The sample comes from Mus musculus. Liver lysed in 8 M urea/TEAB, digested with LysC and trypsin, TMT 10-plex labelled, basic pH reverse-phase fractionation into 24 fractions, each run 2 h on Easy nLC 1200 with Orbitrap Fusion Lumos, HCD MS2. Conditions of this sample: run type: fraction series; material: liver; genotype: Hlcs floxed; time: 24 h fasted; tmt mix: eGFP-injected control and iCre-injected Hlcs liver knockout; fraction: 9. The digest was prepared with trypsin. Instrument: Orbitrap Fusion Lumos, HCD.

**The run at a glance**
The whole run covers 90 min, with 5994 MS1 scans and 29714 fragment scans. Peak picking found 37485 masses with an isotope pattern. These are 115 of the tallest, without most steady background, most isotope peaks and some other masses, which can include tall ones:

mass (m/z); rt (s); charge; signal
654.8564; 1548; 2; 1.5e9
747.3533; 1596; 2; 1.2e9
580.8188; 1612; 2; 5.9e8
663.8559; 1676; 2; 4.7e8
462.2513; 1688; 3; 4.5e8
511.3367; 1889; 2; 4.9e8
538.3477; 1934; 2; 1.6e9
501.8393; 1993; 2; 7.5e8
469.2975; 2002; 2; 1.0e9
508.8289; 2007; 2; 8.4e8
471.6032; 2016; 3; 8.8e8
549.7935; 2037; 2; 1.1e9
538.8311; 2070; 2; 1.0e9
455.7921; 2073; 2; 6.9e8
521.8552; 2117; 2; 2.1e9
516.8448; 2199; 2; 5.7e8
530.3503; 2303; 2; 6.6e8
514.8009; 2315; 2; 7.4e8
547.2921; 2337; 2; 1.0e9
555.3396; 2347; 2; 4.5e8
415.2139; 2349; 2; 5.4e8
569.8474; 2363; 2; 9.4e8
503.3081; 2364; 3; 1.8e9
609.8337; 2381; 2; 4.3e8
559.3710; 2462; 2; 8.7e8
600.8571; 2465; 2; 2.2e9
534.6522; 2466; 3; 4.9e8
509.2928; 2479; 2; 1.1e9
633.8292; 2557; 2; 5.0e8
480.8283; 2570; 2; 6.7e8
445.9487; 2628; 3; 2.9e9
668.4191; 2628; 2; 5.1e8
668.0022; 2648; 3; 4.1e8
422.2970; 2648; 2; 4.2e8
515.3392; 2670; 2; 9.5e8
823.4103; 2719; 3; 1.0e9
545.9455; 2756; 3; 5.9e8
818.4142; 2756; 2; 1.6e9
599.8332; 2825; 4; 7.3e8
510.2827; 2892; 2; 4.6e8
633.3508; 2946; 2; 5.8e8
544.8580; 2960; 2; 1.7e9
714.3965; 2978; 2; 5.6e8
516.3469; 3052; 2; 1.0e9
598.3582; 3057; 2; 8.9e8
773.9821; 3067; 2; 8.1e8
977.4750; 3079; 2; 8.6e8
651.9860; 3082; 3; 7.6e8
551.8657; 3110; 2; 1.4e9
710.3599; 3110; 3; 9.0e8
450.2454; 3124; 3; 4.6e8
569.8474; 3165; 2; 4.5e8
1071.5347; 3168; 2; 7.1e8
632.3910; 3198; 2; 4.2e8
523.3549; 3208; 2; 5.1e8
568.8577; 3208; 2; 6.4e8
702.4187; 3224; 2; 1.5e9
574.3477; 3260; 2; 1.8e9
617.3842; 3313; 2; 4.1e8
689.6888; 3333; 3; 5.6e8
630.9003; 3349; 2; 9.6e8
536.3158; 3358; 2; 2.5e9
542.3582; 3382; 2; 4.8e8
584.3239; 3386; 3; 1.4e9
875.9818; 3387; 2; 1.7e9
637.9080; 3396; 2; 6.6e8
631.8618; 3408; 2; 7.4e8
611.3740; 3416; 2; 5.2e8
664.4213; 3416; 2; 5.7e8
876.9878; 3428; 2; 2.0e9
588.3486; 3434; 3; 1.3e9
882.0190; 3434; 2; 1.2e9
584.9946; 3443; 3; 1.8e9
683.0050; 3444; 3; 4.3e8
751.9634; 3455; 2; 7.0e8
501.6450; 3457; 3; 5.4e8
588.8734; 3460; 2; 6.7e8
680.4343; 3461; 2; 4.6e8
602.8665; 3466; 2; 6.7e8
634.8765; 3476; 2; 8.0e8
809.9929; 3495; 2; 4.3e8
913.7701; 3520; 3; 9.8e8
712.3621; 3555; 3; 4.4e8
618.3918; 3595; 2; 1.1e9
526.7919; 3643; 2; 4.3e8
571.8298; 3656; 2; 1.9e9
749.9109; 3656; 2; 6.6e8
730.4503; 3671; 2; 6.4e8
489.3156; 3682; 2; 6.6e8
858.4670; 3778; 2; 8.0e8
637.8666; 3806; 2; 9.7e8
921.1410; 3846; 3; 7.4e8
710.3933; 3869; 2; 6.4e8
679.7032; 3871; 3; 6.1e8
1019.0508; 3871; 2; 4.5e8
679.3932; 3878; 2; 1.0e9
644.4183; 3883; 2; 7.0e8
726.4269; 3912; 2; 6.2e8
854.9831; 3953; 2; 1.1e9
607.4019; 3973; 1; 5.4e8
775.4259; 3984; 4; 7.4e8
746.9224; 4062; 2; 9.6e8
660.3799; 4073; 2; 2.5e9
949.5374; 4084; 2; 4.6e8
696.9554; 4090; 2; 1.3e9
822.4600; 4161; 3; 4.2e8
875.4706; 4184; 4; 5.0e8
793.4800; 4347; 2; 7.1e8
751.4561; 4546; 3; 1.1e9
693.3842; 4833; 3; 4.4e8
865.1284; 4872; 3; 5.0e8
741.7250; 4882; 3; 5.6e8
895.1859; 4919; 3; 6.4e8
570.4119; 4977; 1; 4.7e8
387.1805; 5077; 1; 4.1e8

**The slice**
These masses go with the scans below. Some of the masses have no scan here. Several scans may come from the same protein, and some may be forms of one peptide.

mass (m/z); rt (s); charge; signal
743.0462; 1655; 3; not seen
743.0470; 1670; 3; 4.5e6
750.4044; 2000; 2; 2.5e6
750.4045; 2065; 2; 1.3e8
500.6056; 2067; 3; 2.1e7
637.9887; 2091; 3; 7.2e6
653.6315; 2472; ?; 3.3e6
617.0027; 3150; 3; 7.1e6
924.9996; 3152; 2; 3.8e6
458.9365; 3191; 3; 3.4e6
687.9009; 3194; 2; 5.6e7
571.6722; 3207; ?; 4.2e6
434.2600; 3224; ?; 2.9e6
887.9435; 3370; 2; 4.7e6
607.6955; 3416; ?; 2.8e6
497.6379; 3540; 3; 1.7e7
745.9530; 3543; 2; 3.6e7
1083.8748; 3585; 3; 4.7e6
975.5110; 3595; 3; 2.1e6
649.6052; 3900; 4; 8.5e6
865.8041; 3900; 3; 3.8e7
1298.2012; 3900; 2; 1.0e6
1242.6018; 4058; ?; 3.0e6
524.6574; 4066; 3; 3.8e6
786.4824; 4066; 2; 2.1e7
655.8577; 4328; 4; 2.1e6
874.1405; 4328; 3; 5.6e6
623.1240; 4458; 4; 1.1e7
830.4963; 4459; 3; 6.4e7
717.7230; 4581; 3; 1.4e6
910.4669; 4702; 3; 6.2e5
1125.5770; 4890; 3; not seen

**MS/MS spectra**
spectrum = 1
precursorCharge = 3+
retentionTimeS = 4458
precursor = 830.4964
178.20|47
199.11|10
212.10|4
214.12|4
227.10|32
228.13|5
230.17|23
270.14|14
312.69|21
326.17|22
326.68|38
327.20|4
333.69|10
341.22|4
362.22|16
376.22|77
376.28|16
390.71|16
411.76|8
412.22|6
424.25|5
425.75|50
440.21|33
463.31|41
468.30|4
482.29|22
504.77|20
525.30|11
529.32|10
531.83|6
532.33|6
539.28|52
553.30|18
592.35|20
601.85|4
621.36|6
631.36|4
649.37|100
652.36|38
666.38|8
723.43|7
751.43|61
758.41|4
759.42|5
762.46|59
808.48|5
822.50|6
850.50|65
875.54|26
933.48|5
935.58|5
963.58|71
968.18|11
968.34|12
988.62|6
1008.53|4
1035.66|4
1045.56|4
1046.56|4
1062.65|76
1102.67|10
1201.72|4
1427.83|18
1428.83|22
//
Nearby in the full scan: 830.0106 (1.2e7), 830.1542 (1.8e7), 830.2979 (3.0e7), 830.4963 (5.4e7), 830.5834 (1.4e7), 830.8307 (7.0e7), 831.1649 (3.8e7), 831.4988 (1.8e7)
Top hit: (+229.16)-GHDIVVLVPEVNLLLGESK(+229.16) (99%)
Peak labels:
int PE-CO	199.11
int VN	214.12
int PE	227.10
int NL	228.13
intact tag	230.17
b_3++	270.14
int VPE	326.17
b_4++	326.68
int VNL	327.20
int NLL	341.22
b_5++	376.22
y_1+	376.28
b_2+	424.25
b_6++	425.75
int PEVN	440.21
y_2+	463.31
b_7++	482.29
b_8++	531.83
b_8++ isotope	532.33
b_3+	539.28
int PEVNL	553.30
y_3+	592.35
y_4-H2O+	631.36
y_4+	649.37
b_4+	652.36
int PEVNLL	666.38
a_5+	723.43
b_5+	751.43
y_5+	762.46
a_6+	822.50
b_6+	850.50
y_6+	875.54
a_7+	935.58
b_7+	963.58
y_7+	988.62
b_8+	1062.65
y_8+	1102.67
y_11+	1427.83
y_11+ isotope	1428.83

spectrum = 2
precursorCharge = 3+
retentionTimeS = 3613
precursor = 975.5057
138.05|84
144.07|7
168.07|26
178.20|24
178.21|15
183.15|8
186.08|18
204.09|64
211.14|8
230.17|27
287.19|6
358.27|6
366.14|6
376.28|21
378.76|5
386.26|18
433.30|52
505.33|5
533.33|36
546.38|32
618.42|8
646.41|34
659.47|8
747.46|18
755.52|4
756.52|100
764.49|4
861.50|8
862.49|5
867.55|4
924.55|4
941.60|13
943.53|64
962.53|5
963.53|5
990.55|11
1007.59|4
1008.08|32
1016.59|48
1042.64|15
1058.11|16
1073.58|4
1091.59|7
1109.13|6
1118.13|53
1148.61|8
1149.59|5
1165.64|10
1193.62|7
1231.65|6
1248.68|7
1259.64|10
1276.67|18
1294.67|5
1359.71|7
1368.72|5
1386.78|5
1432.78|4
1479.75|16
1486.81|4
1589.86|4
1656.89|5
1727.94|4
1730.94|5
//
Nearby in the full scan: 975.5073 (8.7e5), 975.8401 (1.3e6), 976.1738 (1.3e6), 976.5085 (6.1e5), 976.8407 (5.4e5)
Top hit: (+229.16)-GVFITN(+892.32)ETGQPLIGK(+229.16) (90%)
Peak labels:
ox HexNAc fragment	138.05
ox HexNAc fragment	144.07
ox HexNAc-2H2O	168.07
int PL-CO	183.15
ox HexNAc-H2O	186.08
ox HexNAc	204.09
int PL	211.14
intact tag	230.17
b_1+	287.19
a_2+	358.27
ox HexHexNAc	366.14
y_1+	376.28
y_5++	378.76
b_2+	386.26
y_2+	433.30
a_3+	505.33
b_3+	533.33
y_3+	546.38
a_4+	618.42
b_4+	646.41
y_4+	659.47
b_5+	747.46
y_5+	756.52
b_6+	861.50
y_6-NH3+	867.55
y_7+	941.60
b_7+	990.55
Y0++	1016.59
y_8+	1042.64
b_8-H2O+	1073.58
b_8+	1091.59
Y1++	1118.13
b_9+	1148.61
a_10+	1248.68
b_10-NH3+	1259.64
b_10+	1276.67
y_11+	1386.78
b_12+	1486.81

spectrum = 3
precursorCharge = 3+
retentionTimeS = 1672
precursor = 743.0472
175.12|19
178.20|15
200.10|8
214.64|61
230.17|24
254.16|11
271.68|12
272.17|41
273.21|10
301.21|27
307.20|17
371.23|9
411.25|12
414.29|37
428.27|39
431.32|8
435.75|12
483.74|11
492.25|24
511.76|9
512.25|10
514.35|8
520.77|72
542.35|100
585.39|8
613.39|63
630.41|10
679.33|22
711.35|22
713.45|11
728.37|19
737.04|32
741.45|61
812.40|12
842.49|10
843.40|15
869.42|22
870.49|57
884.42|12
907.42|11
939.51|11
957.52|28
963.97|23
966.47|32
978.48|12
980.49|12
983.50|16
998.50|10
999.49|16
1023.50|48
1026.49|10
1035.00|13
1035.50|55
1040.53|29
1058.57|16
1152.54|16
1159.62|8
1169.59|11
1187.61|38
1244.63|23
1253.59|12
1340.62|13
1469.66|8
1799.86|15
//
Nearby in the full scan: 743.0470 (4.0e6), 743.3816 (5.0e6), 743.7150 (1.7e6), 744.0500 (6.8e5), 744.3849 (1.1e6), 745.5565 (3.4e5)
Top hit: (+229.16)-ALQAQESTEGPGTGQDRPR (99%)
Peak labels:
y_1+	175.12
int QA	200.10
y_3++	214.64
intact tag	230.17
y_2-H2O+	254.16
y_2+	272.17
a_1+	273.21
b_1+	301.21
y_3-NH3+	411.25
b_2+	414.29
y_3+	428.27
y_9-NH3++	483.74
y_9++	492.25
y_10-H2O++	511.76
y_10-NH3++	512.25
a_3+	514.35
y_10++	520.77
b_3+	542.35
a_4+	585.39
b_4+	613.39
y_13++	679.33
y_6-NH3+	711.35
a_5+	713.45
y_6+	728.37
precursor-H2O+++	737.04
b_5+	741.45
y_7-NH3+	812.40
a_6+	842.49
y_16++	843.40
y_8-NH3+	869.42
b_6+	870.49
y_17++	907.42
b_7-H2O+	939.51
b_7+	957.52
y_18++	963.97
y_9-NH3+	966.47
b_17++	978.48
y_9+	983.50
y_10-NH3+	1023.50
y_10+	1040.53
b_8+	1058.57
y_11-NH3+	1152.54
a_9+	1159.62
b_9+	1187.61
b_10+	1244.63
y_12-NH3+	1253.59
y_13-NH3+	1340.62
y_14-NH3+	1469.66
b_16+	1799.86

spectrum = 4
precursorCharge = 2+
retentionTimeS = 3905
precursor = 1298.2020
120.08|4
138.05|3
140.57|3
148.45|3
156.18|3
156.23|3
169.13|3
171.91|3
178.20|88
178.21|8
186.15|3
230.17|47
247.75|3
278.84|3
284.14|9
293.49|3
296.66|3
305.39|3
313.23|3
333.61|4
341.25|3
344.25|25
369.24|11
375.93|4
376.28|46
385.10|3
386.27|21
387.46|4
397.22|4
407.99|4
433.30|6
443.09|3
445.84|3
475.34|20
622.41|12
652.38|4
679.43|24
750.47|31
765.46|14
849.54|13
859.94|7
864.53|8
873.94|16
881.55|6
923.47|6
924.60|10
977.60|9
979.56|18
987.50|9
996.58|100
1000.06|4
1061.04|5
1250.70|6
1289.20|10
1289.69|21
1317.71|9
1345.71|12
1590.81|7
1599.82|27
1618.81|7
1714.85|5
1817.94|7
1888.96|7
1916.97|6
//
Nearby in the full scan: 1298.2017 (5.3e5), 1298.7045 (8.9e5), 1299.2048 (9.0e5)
Top hit: (+229.16)-RPWLVDYGESGEQVAGFVK(+229.16) (99%)
Peak labels:
F immonium	120.08
intact tag	230.17
int PW	284.14
y_1+	376.28
b_1+	386.27
int PWL	397.22
y_2+	475.34
y_3+	622.41
b_3-NH3+	652.38
y_4+	679.43
y_5+	750.47
b_4-NH3+	765.46
y_6+	849.54
b_5-NH3+	864.53
b_13++	873.94
b_5+	881.55
b_14++	923.47
y_7+	977.60
b_6-NH3+	979.56
b_16++	987.50
b_6+	996.58
b_17++	1061.04
y_10+	1250.70
precursor-H2O++	1289.20
precursor-NH3++	1289.69
a_9+	1317.71
b_9+	1345.71
a_12+	1590.81
y_13+	1599.82
b_12+	1618.81
y_14+	1714.85
a_15+	1888.96
b_15+	1916.97

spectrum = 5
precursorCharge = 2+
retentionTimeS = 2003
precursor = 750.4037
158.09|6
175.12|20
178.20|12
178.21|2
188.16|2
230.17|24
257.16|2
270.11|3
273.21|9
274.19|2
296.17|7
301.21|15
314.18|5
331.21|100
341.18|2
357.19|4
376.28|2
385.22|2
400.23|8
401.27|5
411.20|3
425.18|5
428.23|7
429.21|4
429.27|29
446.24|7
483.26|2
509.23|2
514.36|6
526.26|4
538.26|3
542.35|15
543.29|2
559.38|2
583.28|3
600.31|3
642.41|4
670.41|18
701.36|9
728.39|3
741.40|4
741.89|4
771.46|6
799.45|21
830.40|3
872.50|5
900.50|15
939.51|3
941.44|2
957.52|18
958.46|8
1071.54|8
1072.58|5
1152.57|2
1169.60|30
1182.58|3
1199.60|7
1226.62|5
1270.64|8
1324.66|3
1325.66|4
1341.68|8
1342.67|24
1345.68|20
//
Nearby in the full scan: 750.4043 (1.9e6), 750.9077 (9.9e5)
Top hit: (+229.16)-AQLQETGPDGVR (99%)
Peak labels:
y_1-NH3+	158.09
y_1+	175.12
intact tag	230.17
y_2-NH3+	257.16
int GPD	270.11
a_1+	273.21
y_2+	274.19
b_1+	301.21
y_3-NH3+	314.18
y_3+	331.21
a_2+	401.27
y_4-H2O+	428.23
y_4-NH3+	429.21
b_2+	429.27
y_4+	446.24
a_3+	514.36
y_5-NH3+	526.26
b_3+	542.35
y_5+	543.29
y_6-NH3+	583.28
y_6+	600.31
a_4+	642.41
b_4+	670.41
y_7+	701.36
precursor-H2O++	741.40
precursor-NH3++	741.89
a_5+	771.46
b_5+	799.45
y_8+	830.40
a_6+	872.50
b_6+	900.50
b_7-H2O+	939.51
y_9-NH3+	941.44
b_7+	957.52
y_9+	958.46
y_10+	1071.54
b_9-NH3+	1152.57
b_9+	1169.60
y_11-NH3+	1182.58
y_11+	1199.60
b_10+	1226.62

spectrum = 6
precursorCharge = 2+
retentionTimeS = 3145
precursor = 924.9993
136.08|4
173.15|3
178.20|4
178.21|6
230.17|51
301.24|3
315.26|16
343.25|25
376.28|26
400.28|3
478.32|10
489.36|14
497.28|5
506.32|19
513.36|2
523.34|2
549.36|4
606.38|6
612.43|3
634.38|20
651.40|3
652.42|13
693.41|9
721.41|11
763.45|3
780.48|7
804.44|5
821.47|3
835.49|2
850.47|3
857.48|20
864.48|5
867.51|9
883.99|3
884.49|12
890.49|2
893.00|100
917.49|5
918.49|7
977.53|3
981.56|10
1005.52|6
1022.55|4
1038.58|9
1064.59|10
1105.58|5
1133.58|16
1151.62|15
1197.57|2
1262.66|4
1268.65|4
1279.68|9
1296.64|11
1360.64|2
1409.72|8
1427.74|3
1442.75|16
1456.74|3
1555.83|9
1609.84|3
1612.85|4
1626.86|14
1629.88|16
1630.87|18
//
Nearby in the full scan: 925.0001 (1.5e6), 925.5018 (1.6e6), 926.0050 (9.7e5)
Top hit: (+229.16)-LYQSM(+15.99)NSQYLK(+229.16) (99%)
Peak labels:
Y immonium	136.08
intact tag	230.17
a_1+	315.26
b_1+	343.25
y_1+	376.28
a_2+	478.32
y_2+	489.36
b_2+	506.32
a_3+	606.38
b_3+	634.38
y_3+	652.42
a_4+	693.41
b_4+	721.41
y_4-NH3+	763.45
y_4+	780.48
b_5-CH4SO+	804.44
y_5+	867.51
precursor-CH4SO++	893.00
b_6-CH4SO+	918.49
y_6+	981.56
b_7-CH4SO+	1005.52
y_7-CH4SO+	1064.59
b_8-CH4SO+	1133.58
y_8-CH4SO+	1151.62
b_8+	1197.57
y_9-CH4SO+	1279.68
b_9-CH4SO+	1296.64
b_9+	1360.64
b_10-CH4SO+	1409.72
y_10-CH4SO+	1442.75

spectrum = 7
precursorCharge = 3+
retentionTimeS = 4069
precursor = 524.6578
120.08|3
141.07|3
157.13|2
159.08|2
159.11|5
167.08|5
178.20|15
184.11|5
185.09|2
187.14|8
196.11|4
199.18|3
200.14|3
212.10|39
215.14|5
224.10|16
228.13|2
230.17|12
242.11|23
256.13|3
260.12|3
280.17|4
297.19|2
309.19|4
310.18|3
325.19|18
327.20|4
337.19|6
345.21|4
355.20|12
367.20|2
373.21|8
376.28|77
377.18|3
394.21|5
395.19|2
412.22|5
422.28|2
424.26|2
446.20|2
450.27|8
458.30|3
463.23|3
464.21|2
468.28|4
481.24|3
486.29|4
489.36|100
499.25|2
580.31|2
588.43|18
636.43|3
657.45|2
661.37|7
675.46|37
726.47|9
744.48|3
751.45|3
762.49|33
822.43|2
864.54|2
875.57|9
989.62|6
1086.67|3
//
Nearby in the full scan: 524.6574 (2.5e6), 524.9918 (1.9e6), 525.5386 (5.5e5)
Top hit: GTTLIPNLSSVLK(+229.16) (99%)
Peak labels:
b_2-H2O+	141.07
b_2+	159.08
int PN-CO	184.11
int TL-CO	187.14
int NL-CO	200.14
int PN	212.10
int TL	215.14
int NL	228.13
intact tag	230.17
b_3-H2O+	242.11
b_3+	260.12
int IPN	325.19
a_4+	345.21
b_4-H2O+	355.20
b_4+	373.21
y_1+	376.28
int PNLS	412.22
a_5+	458.30
b_5-H2O+	468.28
b_5+	486.29
y_2+	489.36
int PNLSS	499.25
y_3+	588.43
y_4-H2O+	657.45
y_4+	675.46
y_5-H2O+	744.48
y_5+	762.49
y_6+	875.57
y_7+	989.62
y_8+	1086.67

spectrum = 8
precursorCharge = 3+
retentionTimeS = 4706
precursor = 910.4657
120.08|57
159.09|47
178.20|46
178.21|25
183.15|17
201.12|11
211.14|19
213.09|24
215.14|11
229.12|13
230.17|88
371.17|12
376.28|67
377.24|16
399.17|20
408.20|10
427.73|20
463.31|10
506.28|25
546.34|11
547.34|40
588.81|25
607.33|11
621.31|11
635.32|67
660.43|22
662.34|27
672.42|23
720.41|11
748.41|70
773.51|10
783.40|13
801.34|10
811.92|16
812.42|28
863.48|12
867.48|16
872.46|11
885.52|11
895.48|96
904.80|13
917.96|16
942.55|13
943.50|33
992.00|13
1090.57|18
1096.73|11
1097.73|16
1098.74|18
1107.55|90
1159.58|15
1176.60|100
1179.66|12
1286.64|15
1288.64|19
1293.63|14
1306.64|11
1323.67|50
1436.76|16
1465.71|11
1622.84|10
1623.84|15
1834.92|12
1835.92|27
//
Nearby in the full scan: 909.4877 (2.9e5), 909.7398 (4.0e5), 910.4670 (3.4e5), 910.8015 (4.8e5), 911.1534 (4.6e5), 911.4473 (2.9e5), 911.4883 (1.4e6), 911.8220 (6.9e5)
Top hit: (+229.16)-FEELFPDWIFPSESERDK(+229.16) (99%)
Peak labels:
F immonium	120.08
W immonium	159.09
int PD	213.09
intact tag	230.17
y_1+	376.28
b_1+	377.24
int PDW	399.17
b_2+	506.28
y_8++	588.81
a_3+	607.33
b_3+	635.32
y_9++	662.34
a_4+	720.41
b_4+	748.41
y_11++	811.92
y_11++ isotope	812.42
y_5+	863.48
a_5+	867.48
b_5+	895.48
precursor-NH3+++	904.80
y_13++	917.96
b_7+	1107.55
y_8-NH3+	1159.58
y_8+	1176.60
b_8+	1293.63
y_9-NH3+	1306.64
y_9+	1323.67
y_10+	1436.76
y_11+	1622.84
y_11+ isotope	1623.84
y_13+	1834.92

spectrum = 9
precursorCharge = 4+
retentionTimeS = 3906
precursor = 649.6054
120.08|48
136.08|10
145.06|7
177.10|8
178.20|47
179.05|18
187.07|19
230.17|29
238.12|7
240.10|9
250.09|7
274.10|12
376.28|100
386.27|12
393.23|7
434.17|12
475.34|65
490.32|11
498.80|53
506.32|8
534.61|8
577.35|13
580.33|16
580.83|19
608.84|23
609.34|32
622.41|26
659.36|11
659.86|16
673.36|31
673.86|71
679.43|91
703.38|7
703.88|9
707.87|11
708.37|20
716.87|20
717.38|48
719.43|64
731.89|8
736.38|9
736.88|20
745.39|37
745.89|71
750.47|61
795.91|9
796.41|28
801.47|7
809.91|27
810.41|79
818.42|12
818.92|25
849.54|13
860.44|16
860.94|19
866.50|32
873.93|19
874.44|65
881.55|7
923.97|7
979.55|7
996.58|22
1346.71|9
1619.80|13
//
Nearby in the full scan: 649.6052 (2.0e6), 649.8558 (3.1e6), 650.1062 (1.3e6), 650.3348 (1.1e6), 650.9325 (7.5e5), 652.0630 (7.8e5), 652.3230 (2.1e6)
Same neutral mass as scan 4, in a different charge state and at about the same time. Recurring here: scan 4's b_6+, b_13++, y_1+, y_2+, y_3+, y_4+, y_5+ and y_6+.
Top hit: (+229.16)-RPWLVDYGESGEQVAGFVK(+229.16) (99%)
Peak labels:
F immonium	120.08
Y immonium	136.08
int SG	145.06
int GE	187.07
intact tag	230.17
int GES	274.10
y_1+	376.28
b_1+	386.27
y_2+	475.34
b_6++	498.80
b_7++	580.33
b_7++ isotope	580.83
b_8++	608.84
b_8++ isotope	609.34
y_3+	622.41
b_9++	673.36
y_4+	679.43
b_10-H2O++	707.87
b_10++	716.87
b_11-H2O++	736.38
b_11++	745.39
y_5+	750.47
b_12++	809.91
y_6+	849.54
b_13++	873.93
b_5+	881.55
b_6-NH3+	979.55
b_6+	996.58

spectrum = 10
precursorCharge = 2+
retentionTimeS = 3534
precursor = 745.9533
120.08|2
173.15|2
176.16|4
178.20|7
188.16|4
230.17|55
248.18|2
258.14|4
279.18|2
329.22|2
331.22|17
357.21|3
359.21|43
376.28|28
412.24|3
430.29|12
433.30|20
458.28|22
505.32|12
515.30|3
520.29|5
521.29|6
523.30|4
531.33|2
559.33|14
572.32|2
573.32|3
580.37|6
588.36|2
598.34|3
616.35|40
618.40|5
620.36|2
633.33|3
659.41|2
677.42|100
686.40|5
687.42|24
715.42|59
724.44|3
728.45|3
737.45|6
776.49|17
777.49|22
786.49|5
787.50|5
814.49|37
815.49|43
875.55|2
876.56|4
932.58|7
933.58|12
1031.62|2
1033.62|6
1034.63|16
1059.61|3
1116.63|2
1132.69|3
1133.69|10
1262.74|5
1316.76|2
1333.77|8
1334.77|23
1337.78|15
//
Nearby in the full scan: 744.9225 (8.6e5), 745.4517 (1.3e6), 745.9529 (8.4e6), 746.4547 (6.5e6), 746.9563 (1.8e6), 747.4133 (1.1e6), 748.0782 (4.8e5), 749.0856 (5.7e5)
Top hit: (+229.16)-EVTGVVPFGK(+229.16) (99%)
Peak labels:
F immonium	120.08
intact tag	230.17
int VTG	258.14
a_1+	331.22
int VTGV	357.21
b_1+	359.21
y_1+	376.28
a_2+	430.29
y_2+	433.30
b_2+	458.28
a_3+	531.33
b_3+	559.33
y_3+	580.37
a_4+	588.36
b_4-H2O+	598.34
b_4+	616.35
y_4-H2O+	659.41
y_4+	677.42
a_5+	687.42
b_5+	715.42
y_5+	776.49
a_6+	786.49
b_6+	814.49
y_6+	875.55
y_7+	932.58
y_8+	1033.62
y_9+	1132.69

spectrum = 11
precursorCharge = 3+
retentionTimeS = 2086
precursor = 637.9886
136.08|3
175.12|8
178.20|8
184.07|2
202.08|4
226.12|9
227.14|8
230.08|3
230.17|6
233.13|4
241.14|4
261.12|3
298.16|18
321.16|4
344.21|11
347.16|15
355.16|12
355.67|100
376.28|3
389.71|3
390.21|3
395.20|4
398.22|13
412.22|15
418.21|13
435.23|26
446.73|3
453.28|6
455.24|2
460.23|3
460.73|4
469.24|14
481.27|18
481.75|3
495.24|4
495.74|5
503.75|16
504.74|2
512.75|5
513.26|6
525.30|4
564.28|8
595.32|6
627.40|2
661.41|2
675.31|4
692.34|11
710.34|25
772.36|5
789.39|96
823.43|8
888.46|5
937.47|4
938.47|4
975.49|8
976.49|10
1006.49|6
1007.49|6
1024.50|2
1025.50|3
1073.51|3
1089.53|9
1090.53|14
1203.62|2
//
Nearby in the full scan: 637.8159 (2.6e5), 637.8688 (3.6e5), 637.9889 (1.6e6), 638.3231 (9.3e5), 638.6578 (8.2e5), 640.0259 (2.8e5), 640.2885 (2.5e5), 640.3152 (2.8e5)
Top hit: (+229.16)-NHNDLNSVPQEPYR (99%)
Peak labels:
Y immonium	136.08
y_1+	175.12
int NS-H2O	184.07
int NS	202.08
int PQ	226.12
int ND	230.08
intact tag	230.17
int PY-CO	233.13
b_2++	241.14
int PY	261.12
b_3++	298.16
y_2-NH3+	321.16
b_1+	344.21
b_4-NH3++	347.16
int PQE	355.16
b_4++	355.67
y_6++	395.20
b_5++	412.22
y_3-NH3+	418.21
y_3+	435.23
a_2+	453.28
b_6-H2O++	460.23
b_6-NH3++	460.73
b_6++	469.24
b_2+	481.27
b_7-H2O++	503.75
b_7++	512.75
b_7++ isotope	513.26
y_4+	564.28
b_3+	595.32
y_5-NH3+	675.31
y_5+	692.34
b_4+	710.34
y_6-NH3+	772.36
y_6+	789.39
b_5+	823.43
y_7+	888.46
b_6+	937.47
b_6+ isotope	938.47
y_8+	975.49
b_7-H2O+	1006.49
b_7-H2O+ isotope	1007.49
b_7+	1024.50
b_7+ isotope	1025.50
y_9+	1089.53

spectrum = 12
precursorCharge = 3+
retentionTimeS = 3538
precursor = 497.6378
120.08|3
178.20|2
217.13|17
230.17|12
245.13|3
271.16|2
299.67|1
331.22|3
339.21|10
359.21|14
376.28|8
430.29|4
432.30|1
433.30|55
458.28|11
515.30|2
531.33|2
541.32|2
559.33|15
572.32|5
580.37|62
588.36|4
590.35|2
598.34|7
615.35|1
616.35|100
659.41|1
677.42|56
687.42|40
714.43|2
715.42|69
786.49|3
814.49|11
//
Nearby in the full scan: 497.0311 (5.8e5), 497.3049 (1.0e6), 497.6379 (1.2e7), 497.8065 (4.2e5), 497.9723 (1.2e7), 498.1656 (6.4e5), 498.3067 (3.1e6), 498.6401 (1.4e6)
Same neutral mass as scan 10, at another charge and at about the same time. The peaks in common include that scan's b_3+, b_4+, b_5+, b_6+, y_1+, y_2+, y_3+ and y_4+.
Top hit: (+229.16)-EVTGVVPFGK(+229.16) (99%)
Peak labels:
F immonium	120.08
int PF-CO	217.13
intact tag	230.17
int PF	245.13
a_1+	331.22
y_4++	339.21
b_1+	359.21
y_1+	376.28
a_2+	430.29
y_2+	433.30
b_2+	458.28
a_3+	531.33
b_3-H2O+	541.32
b_3+	559.33
y_3+	580.37
a_4+	588.36
b_4-H2O+	598.34
b_4+	616.35
y_4-H2O+	659.41
y_4+	677.42
a_5+	687.42
b_5+	715.42
a_6+	786.49
b_6+	814.49

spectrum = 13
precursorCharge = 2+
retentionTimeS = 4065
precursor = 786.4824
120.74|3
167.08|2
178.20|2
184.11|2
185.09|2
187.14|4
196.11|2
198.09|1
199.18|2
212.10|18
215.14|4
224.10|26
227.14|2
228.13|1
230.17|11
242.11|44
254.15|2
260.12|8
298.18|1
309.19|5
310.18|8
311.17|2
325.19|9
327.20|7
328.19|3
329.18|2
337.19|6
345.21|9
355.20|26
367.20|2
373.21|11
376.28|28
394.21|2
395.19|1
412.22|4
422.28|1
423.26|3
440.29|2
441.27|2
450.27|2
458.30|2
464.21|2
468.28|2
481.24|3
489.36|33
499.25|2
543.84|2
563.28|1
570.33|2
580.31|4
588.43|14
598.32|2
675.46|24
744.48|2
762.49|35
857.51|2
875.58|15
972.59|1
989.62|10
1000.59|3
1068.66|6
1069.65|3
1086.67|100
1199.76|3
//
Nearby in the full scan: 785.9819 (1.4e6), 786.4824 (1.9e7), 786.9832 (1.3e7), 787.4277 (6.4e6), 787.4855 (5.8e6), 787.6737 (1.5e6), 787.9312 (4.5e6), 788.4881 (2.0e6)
The same neutral mass as scan 7, in a different charge state and at about the same time. The peaks in common include that scan's y_1+, y_2+, y_3+, y_4+, y_5+, y_6+, y_7+ and y_8+.
Top hit: GTTLIPNLSSVLK(+229.16) (99%)
Peak labels:
int PN-CO	184.11
int TL-CO	187.14
int PN	212.10
int TL	215.14
int NL	228.13
intact tag	230.17
b_3-H2O+	242.11
b_3+	260.12
int IPN	325.19
a_4+	345.21
b_4-H2O+	355.20
b_4+	373.21
y_1+	376.28
int PNLS	412.22
b_5-H2O+	468.28
y_2+	489.36
int PNLSS	499.25
y_8++	543.84
y_3+	588.43
int PNLSSV	598.32
y_4+	675.46
y_5-H2O+	744.48
y_5+	762.49
y_6+	875.58
y_7-NH3+	972.59
y_7+	989.62
y_8-H2O+	1068.66
y_8-NH3+	1069.65
y_8+	1086.67
y_9+	1199.76

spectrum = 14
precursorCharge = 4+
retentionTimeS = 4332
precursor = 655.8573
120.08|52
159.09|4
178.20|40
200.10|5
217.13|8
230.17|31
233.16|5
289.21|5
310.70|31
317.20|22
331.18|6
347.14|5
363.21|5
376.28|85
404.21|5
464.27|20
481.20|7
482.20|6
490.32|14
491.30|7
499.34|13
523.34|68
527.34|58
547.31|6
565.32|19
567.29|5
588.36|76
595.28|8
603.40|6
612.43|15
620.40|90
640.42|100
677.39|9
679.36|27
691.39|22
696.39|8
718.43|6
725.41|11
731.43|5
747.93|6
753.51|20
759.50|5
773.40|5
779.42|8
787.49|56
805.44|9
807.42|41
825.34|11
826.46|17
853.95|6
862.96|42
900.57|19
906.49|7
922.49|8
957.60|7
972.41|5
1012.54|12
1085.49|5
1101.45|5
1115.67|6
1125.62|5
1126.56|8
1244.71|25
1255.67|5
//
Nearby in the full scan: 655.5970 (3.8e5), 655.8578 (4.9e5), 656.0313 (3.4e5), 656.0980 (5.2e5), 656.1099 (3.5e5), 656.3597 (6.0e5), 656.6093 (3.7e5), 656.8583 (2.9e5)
Top hit: (+229.16)-SPIIFIGTGEHIDDFEPFK(+229.16) (99%)
Peak labels:
F immonium	120.08
intact tag	230.17
a_1+	289.21
y_3++	310.70
b_1+	317.20
y_1+	376.28
int HIDD	481.20
a_3+	499.34
y_2+	523.34
b_3+	527.34
a_4+	612.43
y_3+	620.40
b_4+	640.42
b_11++	691.39
y_4-H2O+	731.43
b_12++	747.93
a_5+	759.50
b_5+	787.49
b_13++	805.44
b_14-H2O++	853.95
b_14++	862.96
b_6+	900.57
b_7+	957.60
b_9+	1115.67
y_7+	1126.56
b_10+	1244.71

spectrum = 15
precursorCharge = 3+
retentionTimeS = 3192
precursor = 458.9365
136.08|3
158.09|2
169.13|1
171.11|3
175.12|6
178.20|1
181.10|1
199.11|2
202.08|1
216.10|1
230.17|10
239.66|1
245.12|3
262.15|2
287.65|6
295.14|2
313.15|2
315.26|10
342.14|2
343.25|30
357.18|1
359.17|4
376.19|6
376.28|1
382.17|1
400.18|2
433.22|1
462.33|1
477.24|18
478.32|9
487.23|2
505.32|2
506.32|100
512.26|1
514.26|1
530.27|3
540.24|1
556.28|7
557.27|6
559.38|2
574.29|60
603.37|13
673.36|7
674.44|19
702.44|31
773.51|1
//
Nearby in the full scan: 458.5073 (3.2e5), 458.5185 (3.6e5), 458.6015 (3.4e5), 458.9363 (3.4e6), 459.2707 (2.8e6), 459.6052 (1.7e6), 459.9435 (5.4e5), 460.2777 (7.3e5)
Top hit: (+229.16)-LYPVVPTNSR (99%)
Peak labels:
Y immonium	136.08
y_1-NH3+	158.09
int PT-CO	171.11
y_1+	175.12
int PT-H2O	181.10
int PT	199.11
int NS	202.08
int TN	216.10
intact tag	230.17
y_2-NH3+	245.12
y_2+	262.15
y_5++	287.65
int PTN-H2O	295.14
int PTN	313.15
a_1+	315.26
b_1+	343.25
y_3-NH3+	359.17
y_3+	376.19
int PTNS	400.18
y_4+	477.24
a_2+	478.32
b_2+	506.32
y_5-H2O+	556.28
y_5-NH3+	557.27
y_5+	574.29
b_3+	603.37
y_6+	673.36
a_4+	674.44
b_4+	702.44

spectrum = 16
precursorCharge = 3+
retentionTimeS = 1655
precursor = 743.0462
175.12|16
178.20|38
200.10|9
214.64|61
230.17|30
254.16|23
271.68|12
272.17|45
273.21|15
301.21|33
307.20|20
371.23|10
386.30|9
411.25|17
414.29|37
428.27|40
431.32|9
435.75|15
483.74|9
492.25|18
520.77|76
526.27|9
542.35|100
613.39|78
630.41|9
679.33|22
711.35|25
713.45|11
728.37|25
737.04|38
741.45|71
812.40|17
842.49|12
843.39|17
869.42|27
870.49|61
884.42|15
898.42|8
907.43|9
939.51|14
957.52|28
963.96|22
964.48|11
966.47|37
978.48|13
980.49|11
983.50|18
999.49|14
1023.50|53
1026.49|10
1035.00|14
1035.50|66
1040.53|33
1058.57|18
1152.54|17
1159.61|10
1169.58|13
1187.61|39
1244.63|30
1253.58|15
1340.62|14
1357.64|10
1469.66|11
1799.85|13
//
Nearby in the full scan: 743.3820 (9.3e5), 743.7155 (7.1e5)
Same precursor as scan 3 and at about the same time. Recurring here: scan 3's y_9+, y_9++, y_10+, y_10++, y_13++, y_16++, y_17++ and y_18++.
Top hit: (+229.16)-ALQAQESTEGPGTGQDRPR (99%)
Peak labels:
y_1+	175.12
int QA	200.10
y_3++	214.64
intact tag	230.17
y_2-H2O+	254.16
y_2+	272.17
a_1+	273.21
b_1+	301.21
a_2+	386.30
y_3-NH3+	411.25
b_2+	414.29
y_3+	428.27
y_9-NH3++	483.74
y_9++	492.25
y_10++	520.77
y_4-NH3+	526.27
b_3+	542.35
b_4+	613.39
y_13++	679.33
y_6-NH3+	711.35
a_5+	713.45
y_6+	728.37
precursor-H2O+++	737.04
b_5+	741.45
y_7-NH3+	812.40
a_6+	842.49
y_16++	843.39
y_8-NH3+	869.42
b_6+	870.49
y_17-H2O++	898.42
y_17++	907.43
b_7-H2O+	939.51
b_7+	957.52
y_18++	963.96
y_9-NH3+	966.47
b_17++	978.48
y_9+	983.50
y_10-NH3+	1023.50
y_10+	1040.53
b_8+	1058.57
y_11-NH3+	1152.54
a_9+	1159.61
b_9+	1187.61
b_10+	1244.63
y_12-NH3+	1253.58
y_13-NH3+	1340.62
y_13+	1357.64
y_14-NH3+	1469.66
b_16+	1799.85

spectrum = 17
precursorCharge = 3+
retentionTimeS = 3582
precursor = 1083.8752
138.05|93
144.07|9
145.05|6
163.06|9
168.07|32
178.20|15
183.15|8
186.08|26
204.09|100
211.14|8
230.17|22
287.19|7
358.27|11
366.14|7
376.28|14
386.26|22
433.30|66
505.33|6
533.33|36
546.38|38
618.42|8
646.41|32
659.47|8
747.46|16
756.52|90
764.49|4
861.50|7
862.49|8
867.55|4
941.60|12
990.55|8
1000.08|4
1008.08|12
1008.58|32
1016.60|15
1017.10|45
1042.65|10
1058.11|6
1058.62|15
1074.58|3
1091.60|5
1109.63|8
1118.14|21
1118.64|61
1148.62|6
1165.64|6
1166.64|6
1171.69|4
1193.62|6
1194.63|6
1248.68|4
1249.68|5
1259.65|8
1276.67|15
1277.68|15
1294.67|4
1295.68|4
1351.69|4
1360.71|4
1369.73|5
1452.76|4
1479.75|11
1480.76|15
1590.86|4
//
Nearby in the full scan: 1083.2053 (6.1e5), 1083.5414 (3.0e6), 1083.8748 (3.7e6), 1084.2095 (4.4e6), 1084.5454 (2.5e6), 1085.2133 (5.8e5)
Top hit: (+229.16)-GVFITN(+1216.42)ETGQPLIGK(+229.16) via the M+1 peak (90%)
Peak labels:
ox HexNAc fragment	138.05
ox HexNAc fragment	144.07
ox HexNAc-2H2O	168.07
int PL-CO	183.15
ox HexNAc-H2O	186.08
ox HexNAc	204.09
int PL	211.14
intact tag	230.17
b_1+	287.19
a_2+	358.27
ox HexHexNAc	366.14
y_1+	376.28
b_2+	386.26
y_2+	433.30
a_3+	505.33
b_3+	533.33
y_3+	546.38
a_4+	618.42
b_4+	646.41
y_4+	659.47
b_5+	747.46
y_5+	756.52
b_6+	861.50
y_6-NH3+	867.55
y_7+	941.60
b_7+	990.55
Y0++	1016.60
Y0++ isotope	1017.10
y_8+	1042.65
b_8-NH3+	1074.58
b_8+	1091.60
Y1++	1118.14
Y1++ isotope	1118.64
b_9+	1148.62
y_9+	1171.69
a_10+	1248.68
a_10+ isotope	1249.68
b_10-NH3+	1259.65
b_10+	1276.67
b_10+ isotope	1277.68

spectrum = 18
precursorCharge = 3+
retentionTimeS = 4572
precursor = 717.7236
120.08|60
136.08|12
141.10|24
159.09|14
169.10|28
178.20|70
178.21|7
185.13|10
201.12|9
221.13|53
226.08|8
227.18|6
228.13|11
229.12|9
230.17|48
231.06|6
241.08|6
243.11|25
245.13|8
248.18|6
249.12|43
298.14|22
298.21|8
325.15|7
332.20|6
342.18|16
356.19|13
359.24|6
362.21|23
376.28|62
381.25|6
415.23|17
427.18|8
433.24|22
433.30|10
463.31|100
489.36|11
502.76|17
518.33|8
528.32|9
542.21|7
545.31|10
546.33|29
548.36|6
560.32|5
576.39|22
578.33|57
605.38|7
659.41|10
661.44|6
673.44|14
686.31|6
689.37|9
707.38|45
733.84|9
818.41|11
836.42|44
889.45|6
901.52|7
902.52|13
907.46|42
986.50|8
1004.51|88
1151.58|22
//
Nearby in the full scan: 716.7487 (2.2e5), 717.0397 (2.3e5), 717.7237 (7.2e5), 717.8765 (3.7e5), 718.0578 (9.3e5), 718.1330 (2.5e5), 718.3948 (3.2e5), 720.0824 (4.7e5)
Top hit: TFLALINQVFPAEEDSK(+229.16) (99%)
Peak labels:
F immonium	120.08
int PA-CO	141.10
int PA	169.10
int LA	185.13
a_2+	221.13
int LI	227.18
int IN	228.13
intact tag	230.17
int NQ	243.11
int FP	245.13
b_2+	249.12
int PAE	298.14
int LAL	298.21
int FLA	332.20
int NQV	342.18
int INQ	356.19
b_3+	362.21
y_1+	376.28
b_4-H2O+	415.23
int PAEE	427.18
b_4+	433.24
y_2+	463.31
y_7++	502.76
a_5+	518.33
b_5-H2O+	528.32
int PAEED	542.21
b_5+	546.33
y_3-H2O+	560.32
y_3+	578.33
b_6+	659.41
y_4-H2O+	689.37
y_4+	707.38
y_5-H2O+	818.41
y_5+	836.42
y_6-H2O+	889.45
b_8+	901.52
y_6+	907.46
y_7-H2O+	986.50
y_7+	1004.51
y_8+	1151.58

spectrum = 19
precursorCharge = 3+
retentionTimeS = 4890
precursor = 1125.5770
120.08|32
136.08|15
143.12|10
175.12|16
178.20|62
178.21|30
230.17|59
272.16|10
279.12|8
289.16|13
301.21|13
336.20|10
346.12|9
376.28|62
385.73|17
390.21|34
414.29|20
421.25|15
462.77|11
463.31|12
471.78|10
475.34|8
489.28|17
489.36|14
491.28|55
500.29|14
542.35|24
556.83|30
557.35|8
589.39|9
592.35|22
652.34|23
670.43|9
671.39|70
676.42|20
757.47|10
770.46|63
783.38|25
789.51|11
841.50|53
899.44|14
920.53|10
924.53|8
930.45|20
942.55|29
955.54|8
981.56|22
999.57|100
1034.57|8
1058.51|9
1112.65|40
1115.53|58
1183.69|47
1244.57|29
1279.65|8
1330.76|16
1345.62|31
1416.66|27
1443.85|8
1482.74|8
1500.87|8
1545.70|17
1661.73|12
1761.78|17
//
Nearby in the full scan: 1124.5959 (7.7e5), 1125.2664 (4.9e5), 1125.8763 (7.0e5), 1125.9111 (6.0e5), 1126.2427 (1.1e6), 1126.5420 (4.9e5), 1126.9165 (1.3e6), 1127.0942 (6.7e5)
Top hit: (+229.16)-AIQEVATGIAFLGITDEATEGQFMYVTGGR (99%)
Peak labels:
F immonium	120.08
Y immonium	136.08
y_1+	175.12
intact tag	230.17
int VAT	272.16
int FM	279.12
y_3+	289.16
b_1+	301.21
int TDE	346.12
y_4+	390.21
b_2+	414.29
y_5+	489.28
b_3+	542.35
y_6+	652.34
b_4+	671.39
b_5+	770.46
y_7+	783.38
b_6+	841.50
b_7-H2O+	924.53
y_8+	930.45
b_7+	942.55
b_8-H2O+	981.56
b_8+	999.57
y_9+	1058.51
b_9+	1112.65
y_10+	1115.53
b_10+	1183.69
y_11+	1244.57
b_11+	1330.76
y_12+	1345.62
y_13+	1416.66
b_12+	1443.85
b_13+	1500.87
y_14+	1545.70
y_16+	1761.78

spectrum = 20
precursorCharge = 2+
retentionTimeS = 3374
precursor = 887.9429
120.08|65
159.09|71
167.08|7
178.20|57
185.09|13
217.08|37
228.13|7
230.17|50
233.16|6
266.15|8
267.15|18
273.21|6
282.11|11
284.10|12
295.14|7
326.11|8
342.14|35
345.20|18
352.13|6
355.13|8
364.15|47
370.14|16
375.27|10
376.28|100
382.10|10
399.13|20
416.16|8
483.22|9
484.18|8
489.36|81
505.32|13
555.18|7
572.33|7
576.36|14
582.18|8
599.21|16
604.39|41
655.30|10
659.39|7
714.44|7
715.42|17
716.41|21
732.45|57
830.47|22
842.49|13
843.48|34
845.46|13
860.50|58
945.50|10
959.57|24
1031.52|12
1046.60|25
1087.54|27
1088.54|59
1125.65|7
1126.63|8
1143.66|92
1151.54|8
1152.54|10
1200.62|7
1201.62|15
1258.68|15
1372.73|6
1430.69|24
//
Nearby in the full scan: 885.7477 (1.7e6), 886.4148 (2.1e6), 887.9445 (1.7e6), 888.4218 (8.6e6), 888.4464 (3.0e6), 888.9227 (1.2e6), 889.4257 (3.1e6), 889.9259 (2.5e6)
Top hit: no reliable match

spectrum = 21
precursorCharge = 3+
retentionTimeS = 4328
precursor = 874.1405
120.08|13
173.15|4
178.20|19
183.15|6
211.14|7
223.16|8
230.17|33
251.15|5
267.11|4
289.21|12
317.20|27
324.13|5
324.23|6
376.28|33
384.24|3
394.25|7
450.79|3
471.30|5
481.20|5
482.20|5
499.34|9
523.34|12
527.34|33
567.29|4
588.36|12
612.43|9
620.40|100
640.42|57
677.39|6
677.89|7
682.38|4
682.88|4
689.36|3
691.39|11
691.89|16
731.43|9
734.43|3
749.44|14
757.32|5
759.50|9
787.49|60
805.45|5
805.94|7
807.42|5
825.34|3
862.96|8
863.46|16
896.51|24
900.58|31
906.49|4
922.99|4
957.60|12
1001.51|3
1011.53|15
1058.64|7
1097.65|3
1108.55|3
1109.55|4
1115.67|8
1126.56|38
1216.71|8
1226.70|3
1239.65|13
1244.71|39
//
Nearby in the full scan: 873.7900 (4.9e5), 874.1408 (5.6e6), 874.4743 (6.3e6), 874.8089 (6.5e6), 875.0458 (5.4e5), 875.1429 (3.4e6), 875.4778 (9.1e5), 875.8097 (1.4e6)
The same neutral mass as scan 14, in a different charge state and at about the same time. Shared peaks include scan 14's b_10+, b_11++, b_13++, b_14++, y_1+, y_2+, y_3+ and y_7+.
Top hit: (+229.16)-SPIIFIGTGEHIDDFEPFK(+229.16) (99%)
Peak labels:
F immonium	120.08
int PI-CO	183.15
int PI	211.14
int HI-CO	223.16
intact tag	230.17
int HI	251.15
int EH	267.11
a_1+	289.21
b_1+	317.20
int GEH	324.13
int PII	324.23
y_1+	376.28
int PIIF	471.30
int HIDD	481.20
a_3+	499.34
y_2+	523.34
b_3+	527.34
a_4+	612.43
y_3+	620.40
b_4+	640.42
b_11-H2O++	682.38
b_11-H2O++ isotope	682.88
b_11++	691.39
b_11++ isotope	691.89
y_4-H2O+	731.43
y_4+	749.44
a_5+	759.50
b_5+	787.49
b_13++	805.45
b_13++ isotope	805.94
b_14++	862.96
b_14++ isotope	863.46
y_5+	896.51
b_6+	900.58
b_7+	957.60
y_6+	1011.53
b_8+	1058.64
b_9-H2O+	1097.65
y_7-H2O+	1108.55
y_7-H2O+ isotope	1109.55
b_9+	1115.67
y_7+	1126.56
a_10+	1216.71
b_10-H2O+	1226.70
y_8+	1239.65
b_10+	1244.71

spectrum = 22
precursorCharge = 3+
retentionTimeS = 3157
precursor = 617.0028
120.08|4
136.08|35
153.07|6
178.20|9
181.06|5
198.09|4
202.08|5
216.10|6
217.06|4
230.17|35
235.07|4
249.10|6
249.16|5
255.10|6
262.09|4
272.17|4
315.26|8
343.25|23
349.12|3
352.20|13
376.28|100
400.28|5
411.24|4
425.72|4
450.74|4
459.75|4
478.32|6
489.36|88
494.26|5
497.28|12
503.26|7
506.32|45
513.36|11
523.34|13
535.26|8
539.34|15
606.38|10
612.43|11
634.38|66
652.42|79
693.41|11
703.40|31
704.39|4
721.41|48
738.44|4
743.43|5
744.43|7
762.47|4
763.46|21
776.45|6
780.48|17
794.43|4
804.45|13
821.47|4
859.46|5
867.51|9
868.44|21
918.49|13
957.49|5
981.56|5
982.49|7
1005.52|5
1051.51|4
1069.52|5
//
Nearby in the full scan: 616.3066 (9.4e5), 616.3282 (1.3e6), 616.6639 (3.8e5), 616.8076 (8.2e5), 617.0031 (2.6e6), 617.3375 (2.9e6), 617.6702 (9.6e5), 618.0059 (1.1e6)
Same neutral mass as scan 6, in a different charge state and at about the same time. Recurring here: scan 6's b_3+, b_4+, y_1+, y_2+, y_3+, y_4+, y_5+ and y_6+.
Top hit: (+229.16)-LYQSM(+15.99)NSQYLK(+229.16) (99%)
Peak labels:
Y immonium	136.08
int QS-H2O	198.09
int NS	202.08
int QS	216.10
int SM(+15.99)-H2O	217.06
intact tag	230.17
int SM(+15.99)	235.07
int M(+15.99)N	262.09
a_1+	315.26
b_1+	343.25
int SM(+15.99)N	349.12
y_1+	376.28
a_2+	478.32
y_2+	489.36
b_2+	506.32
a_3+	606.38
b_3+	634.38
y_3+	652.42
a_4+	693.41
b_4-H2O+	703.40
b_4-NH3+	704.39
b_4+	721.41
y_4-H2O+	762.47
y_4-NH3+	763.46
y_4+	780.48
b_5-CH4SO+	804.45
y_5+	867.51
b_5+	868.44
b_6-CH4SO+	918.49
y_6+	981.56
b_6+	982.49
b_7-CH4SO+	1005.52
b_7-H2O+	1051.51
b_7+	1069.52

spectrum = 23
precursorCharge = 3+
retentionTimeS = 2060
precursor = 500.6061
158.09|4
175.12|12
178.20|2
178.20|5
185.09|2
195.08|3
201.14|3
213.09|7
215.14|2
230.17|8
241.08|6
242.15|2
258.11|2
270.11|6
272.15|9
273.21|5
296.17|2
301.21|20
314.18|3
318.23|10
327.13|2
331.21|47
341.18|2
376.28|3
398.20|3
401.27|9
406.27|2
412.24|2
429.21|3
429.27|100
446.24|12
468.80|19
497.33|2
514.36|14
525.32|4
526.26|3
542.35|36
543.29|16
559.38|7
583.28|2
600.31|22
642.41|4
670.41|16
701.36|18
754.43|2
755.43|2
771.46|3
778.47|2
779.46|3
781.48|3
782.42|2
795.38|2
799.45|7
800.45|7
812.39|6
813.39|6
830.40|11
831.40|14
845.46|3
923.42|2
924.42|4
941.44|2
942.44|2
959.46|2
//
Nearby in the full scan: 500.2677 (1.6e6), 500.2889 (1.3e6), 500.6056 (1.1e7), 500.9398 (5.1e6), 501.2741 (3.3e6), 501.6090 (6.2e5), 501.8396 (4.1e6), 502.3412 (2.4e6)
The same neutral mass as scan 5, at another charge. Recurring here: that scan's b_5+, y_1+, y_3+, y_4+, y_5+, y_6+, y_7+ and y_8+.
Top hit: (+229.16)-AQLQETGPDGVR (99%)
Peak labels:
y_1-NH3+	158.09
y_1+	175.12
int PD-CO	185.09
int PD	213.09
intact tag	230.17
int QL	242.15
int QE	258.11
int GPD	270.11
y_5++	272.15
a_1+	273.21
b_1+	301.21
y_3-NH3+	314.18
int GPDG	327.13
y_3+	331.21
a_2+	401.27
b_2-NH3+	412.24
y_4-NH3+	429.21
b_2+	429.27
y_4+	446.24
a_3+	514.36
b_3-NH3+	525.32
y_5-NH3+	526.26
b_3+	542.35
y_5+	543.29
y_6-NH3+	583.28
y_6+	600.31
a_4+	642.41
b_4+	670.41
y_7+	701.36
a_5+	771.46
b_5-NH3+	782.42
b_5+	799.45
b_5+ isotope	800.45
y_8-H2O+	812.39
y_8+	830.40
y_9-NH3+	941.44

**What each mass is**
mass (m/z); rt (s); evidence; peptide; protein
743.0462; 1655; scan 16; (+229.16)-ALQAQESTEGPGTGQDRPR; Cyp27a1
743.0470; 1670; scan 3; (+229.16)-ALQAQESTEGPGTGQDRPR; Cyp27a1
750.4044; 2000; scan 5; (+229.16)-AQLQETGPDGVR; Cyp27a1
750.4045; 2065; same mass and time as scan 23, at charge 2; (+229.16)-AQLQETGPDGVR; Cyp27a1
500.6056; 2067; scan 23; (+229.16)-AQLQETGPDGVR; Cyp27a1
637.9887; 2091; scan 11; (+229.16)-NHNDLNSVPQEPYR; Gaa
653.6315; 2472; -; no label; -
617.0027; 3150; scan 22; (+229.16)-LYQSM(+15.99)NSQYLK(+229.16); Ctsa
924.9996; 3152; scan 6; (+229.16)-LYQSM(+15.99)NSQYLK(+229.16); Ctsa
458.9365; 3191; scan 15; (+229.16)-LYPVVPTNSR; Cyp27a1
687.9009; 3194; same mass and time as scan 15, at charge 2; (+229.16)-LYPVVPTNSR; Cyp27a1
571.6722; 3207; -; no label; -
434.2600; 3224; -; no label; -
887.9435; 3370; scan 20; no label; -
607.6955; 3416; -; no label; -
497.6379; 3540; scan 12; (+229.16)-EVTGVVPFGK(+229.16); Cyp27a1
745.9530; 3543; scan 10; (+229.16)-EVTGVVPFGK(+229.16); Cyp27a1
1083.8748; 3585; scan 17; (+229.16)-GVFITN(+1216.42)ETGQPLIGK(+229.16) via the M+1 peak; Gaa
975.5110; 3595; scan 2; (+229.16)-GVFITN(+892.32)ETGQPLIGK(+229.16); Gaa
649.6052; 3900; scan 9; (+229.16)-RPWLVDYGESGEQVAGFVK(+229.16); Ctsa
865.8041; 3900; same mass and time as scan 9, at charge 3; (+229.16)-RPWLVDYGESGEQVAGFVK(+229.16); Ctsa
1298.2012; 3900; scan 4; (+229.16)-RPWLVDYGESGEQVAGFVK(+229.16); Ctsa
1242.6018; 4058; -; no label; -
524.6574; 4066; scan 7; GTTLIPNLSSVLK(+229.16); Cyp2d26
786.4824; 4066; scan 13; GTTLIPNLSSVLK(+229.16); Cyp2d26
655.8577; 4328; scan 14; (+229.16)-SPIIFIGTGEHIDDFEPFK(+229.16); Srp54
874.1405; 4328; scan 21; (+229.16)-SPIIFIGTGEHIDDFEPFK(+229.16); Srp54
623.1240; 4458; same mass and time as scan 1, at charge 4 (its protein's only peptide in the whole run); (+229.16)-GHDIVVLVPEVNLLLGESK(+229.16); Ugt1a6b (rests on one peptide)
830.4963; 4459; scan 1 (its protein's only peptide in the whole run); (+229.16)-GHDIVVLVPEVNLLLGESK(+229.16); Ugt1a6b (rests on one peptide)
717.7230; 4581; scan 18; TFLALINQVFPAEEDSK(+229.16); Myo6
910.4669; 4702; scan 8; (+229.16)-FEELFPDWIFPSESERDK(+229.16); Mapk9
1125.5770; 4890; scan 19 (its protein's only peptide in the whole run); (+229.16)-AIQEVATGIAFLGITDEATEGQFMYVTGGR; Mbl1 (rests on one peptide)

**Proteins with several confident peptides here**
- Scans 2, 11 and 17: 2 peptides of Lysosomal alpha-glucosidase (Gaa, P70699). These scans cover residues 465-479 and 673-686 of its 953 residues.
- Scans 3, 5, 10, 12, 15, 16 and 23: 4 peptides of Sterol 26-hydroxylase, mitochondrial (Cyp27a1, Q9DBG1). These scans cover residues 37-55, 297-308, 366-375 and 398-407 of its 533 residues.
- Scans 4, 6, 9 and 22: 2 peptides of Lysosomal protective protein (Ctsa, P16675). These scans cover residues 367-377 and 418-436 of its 474 residues.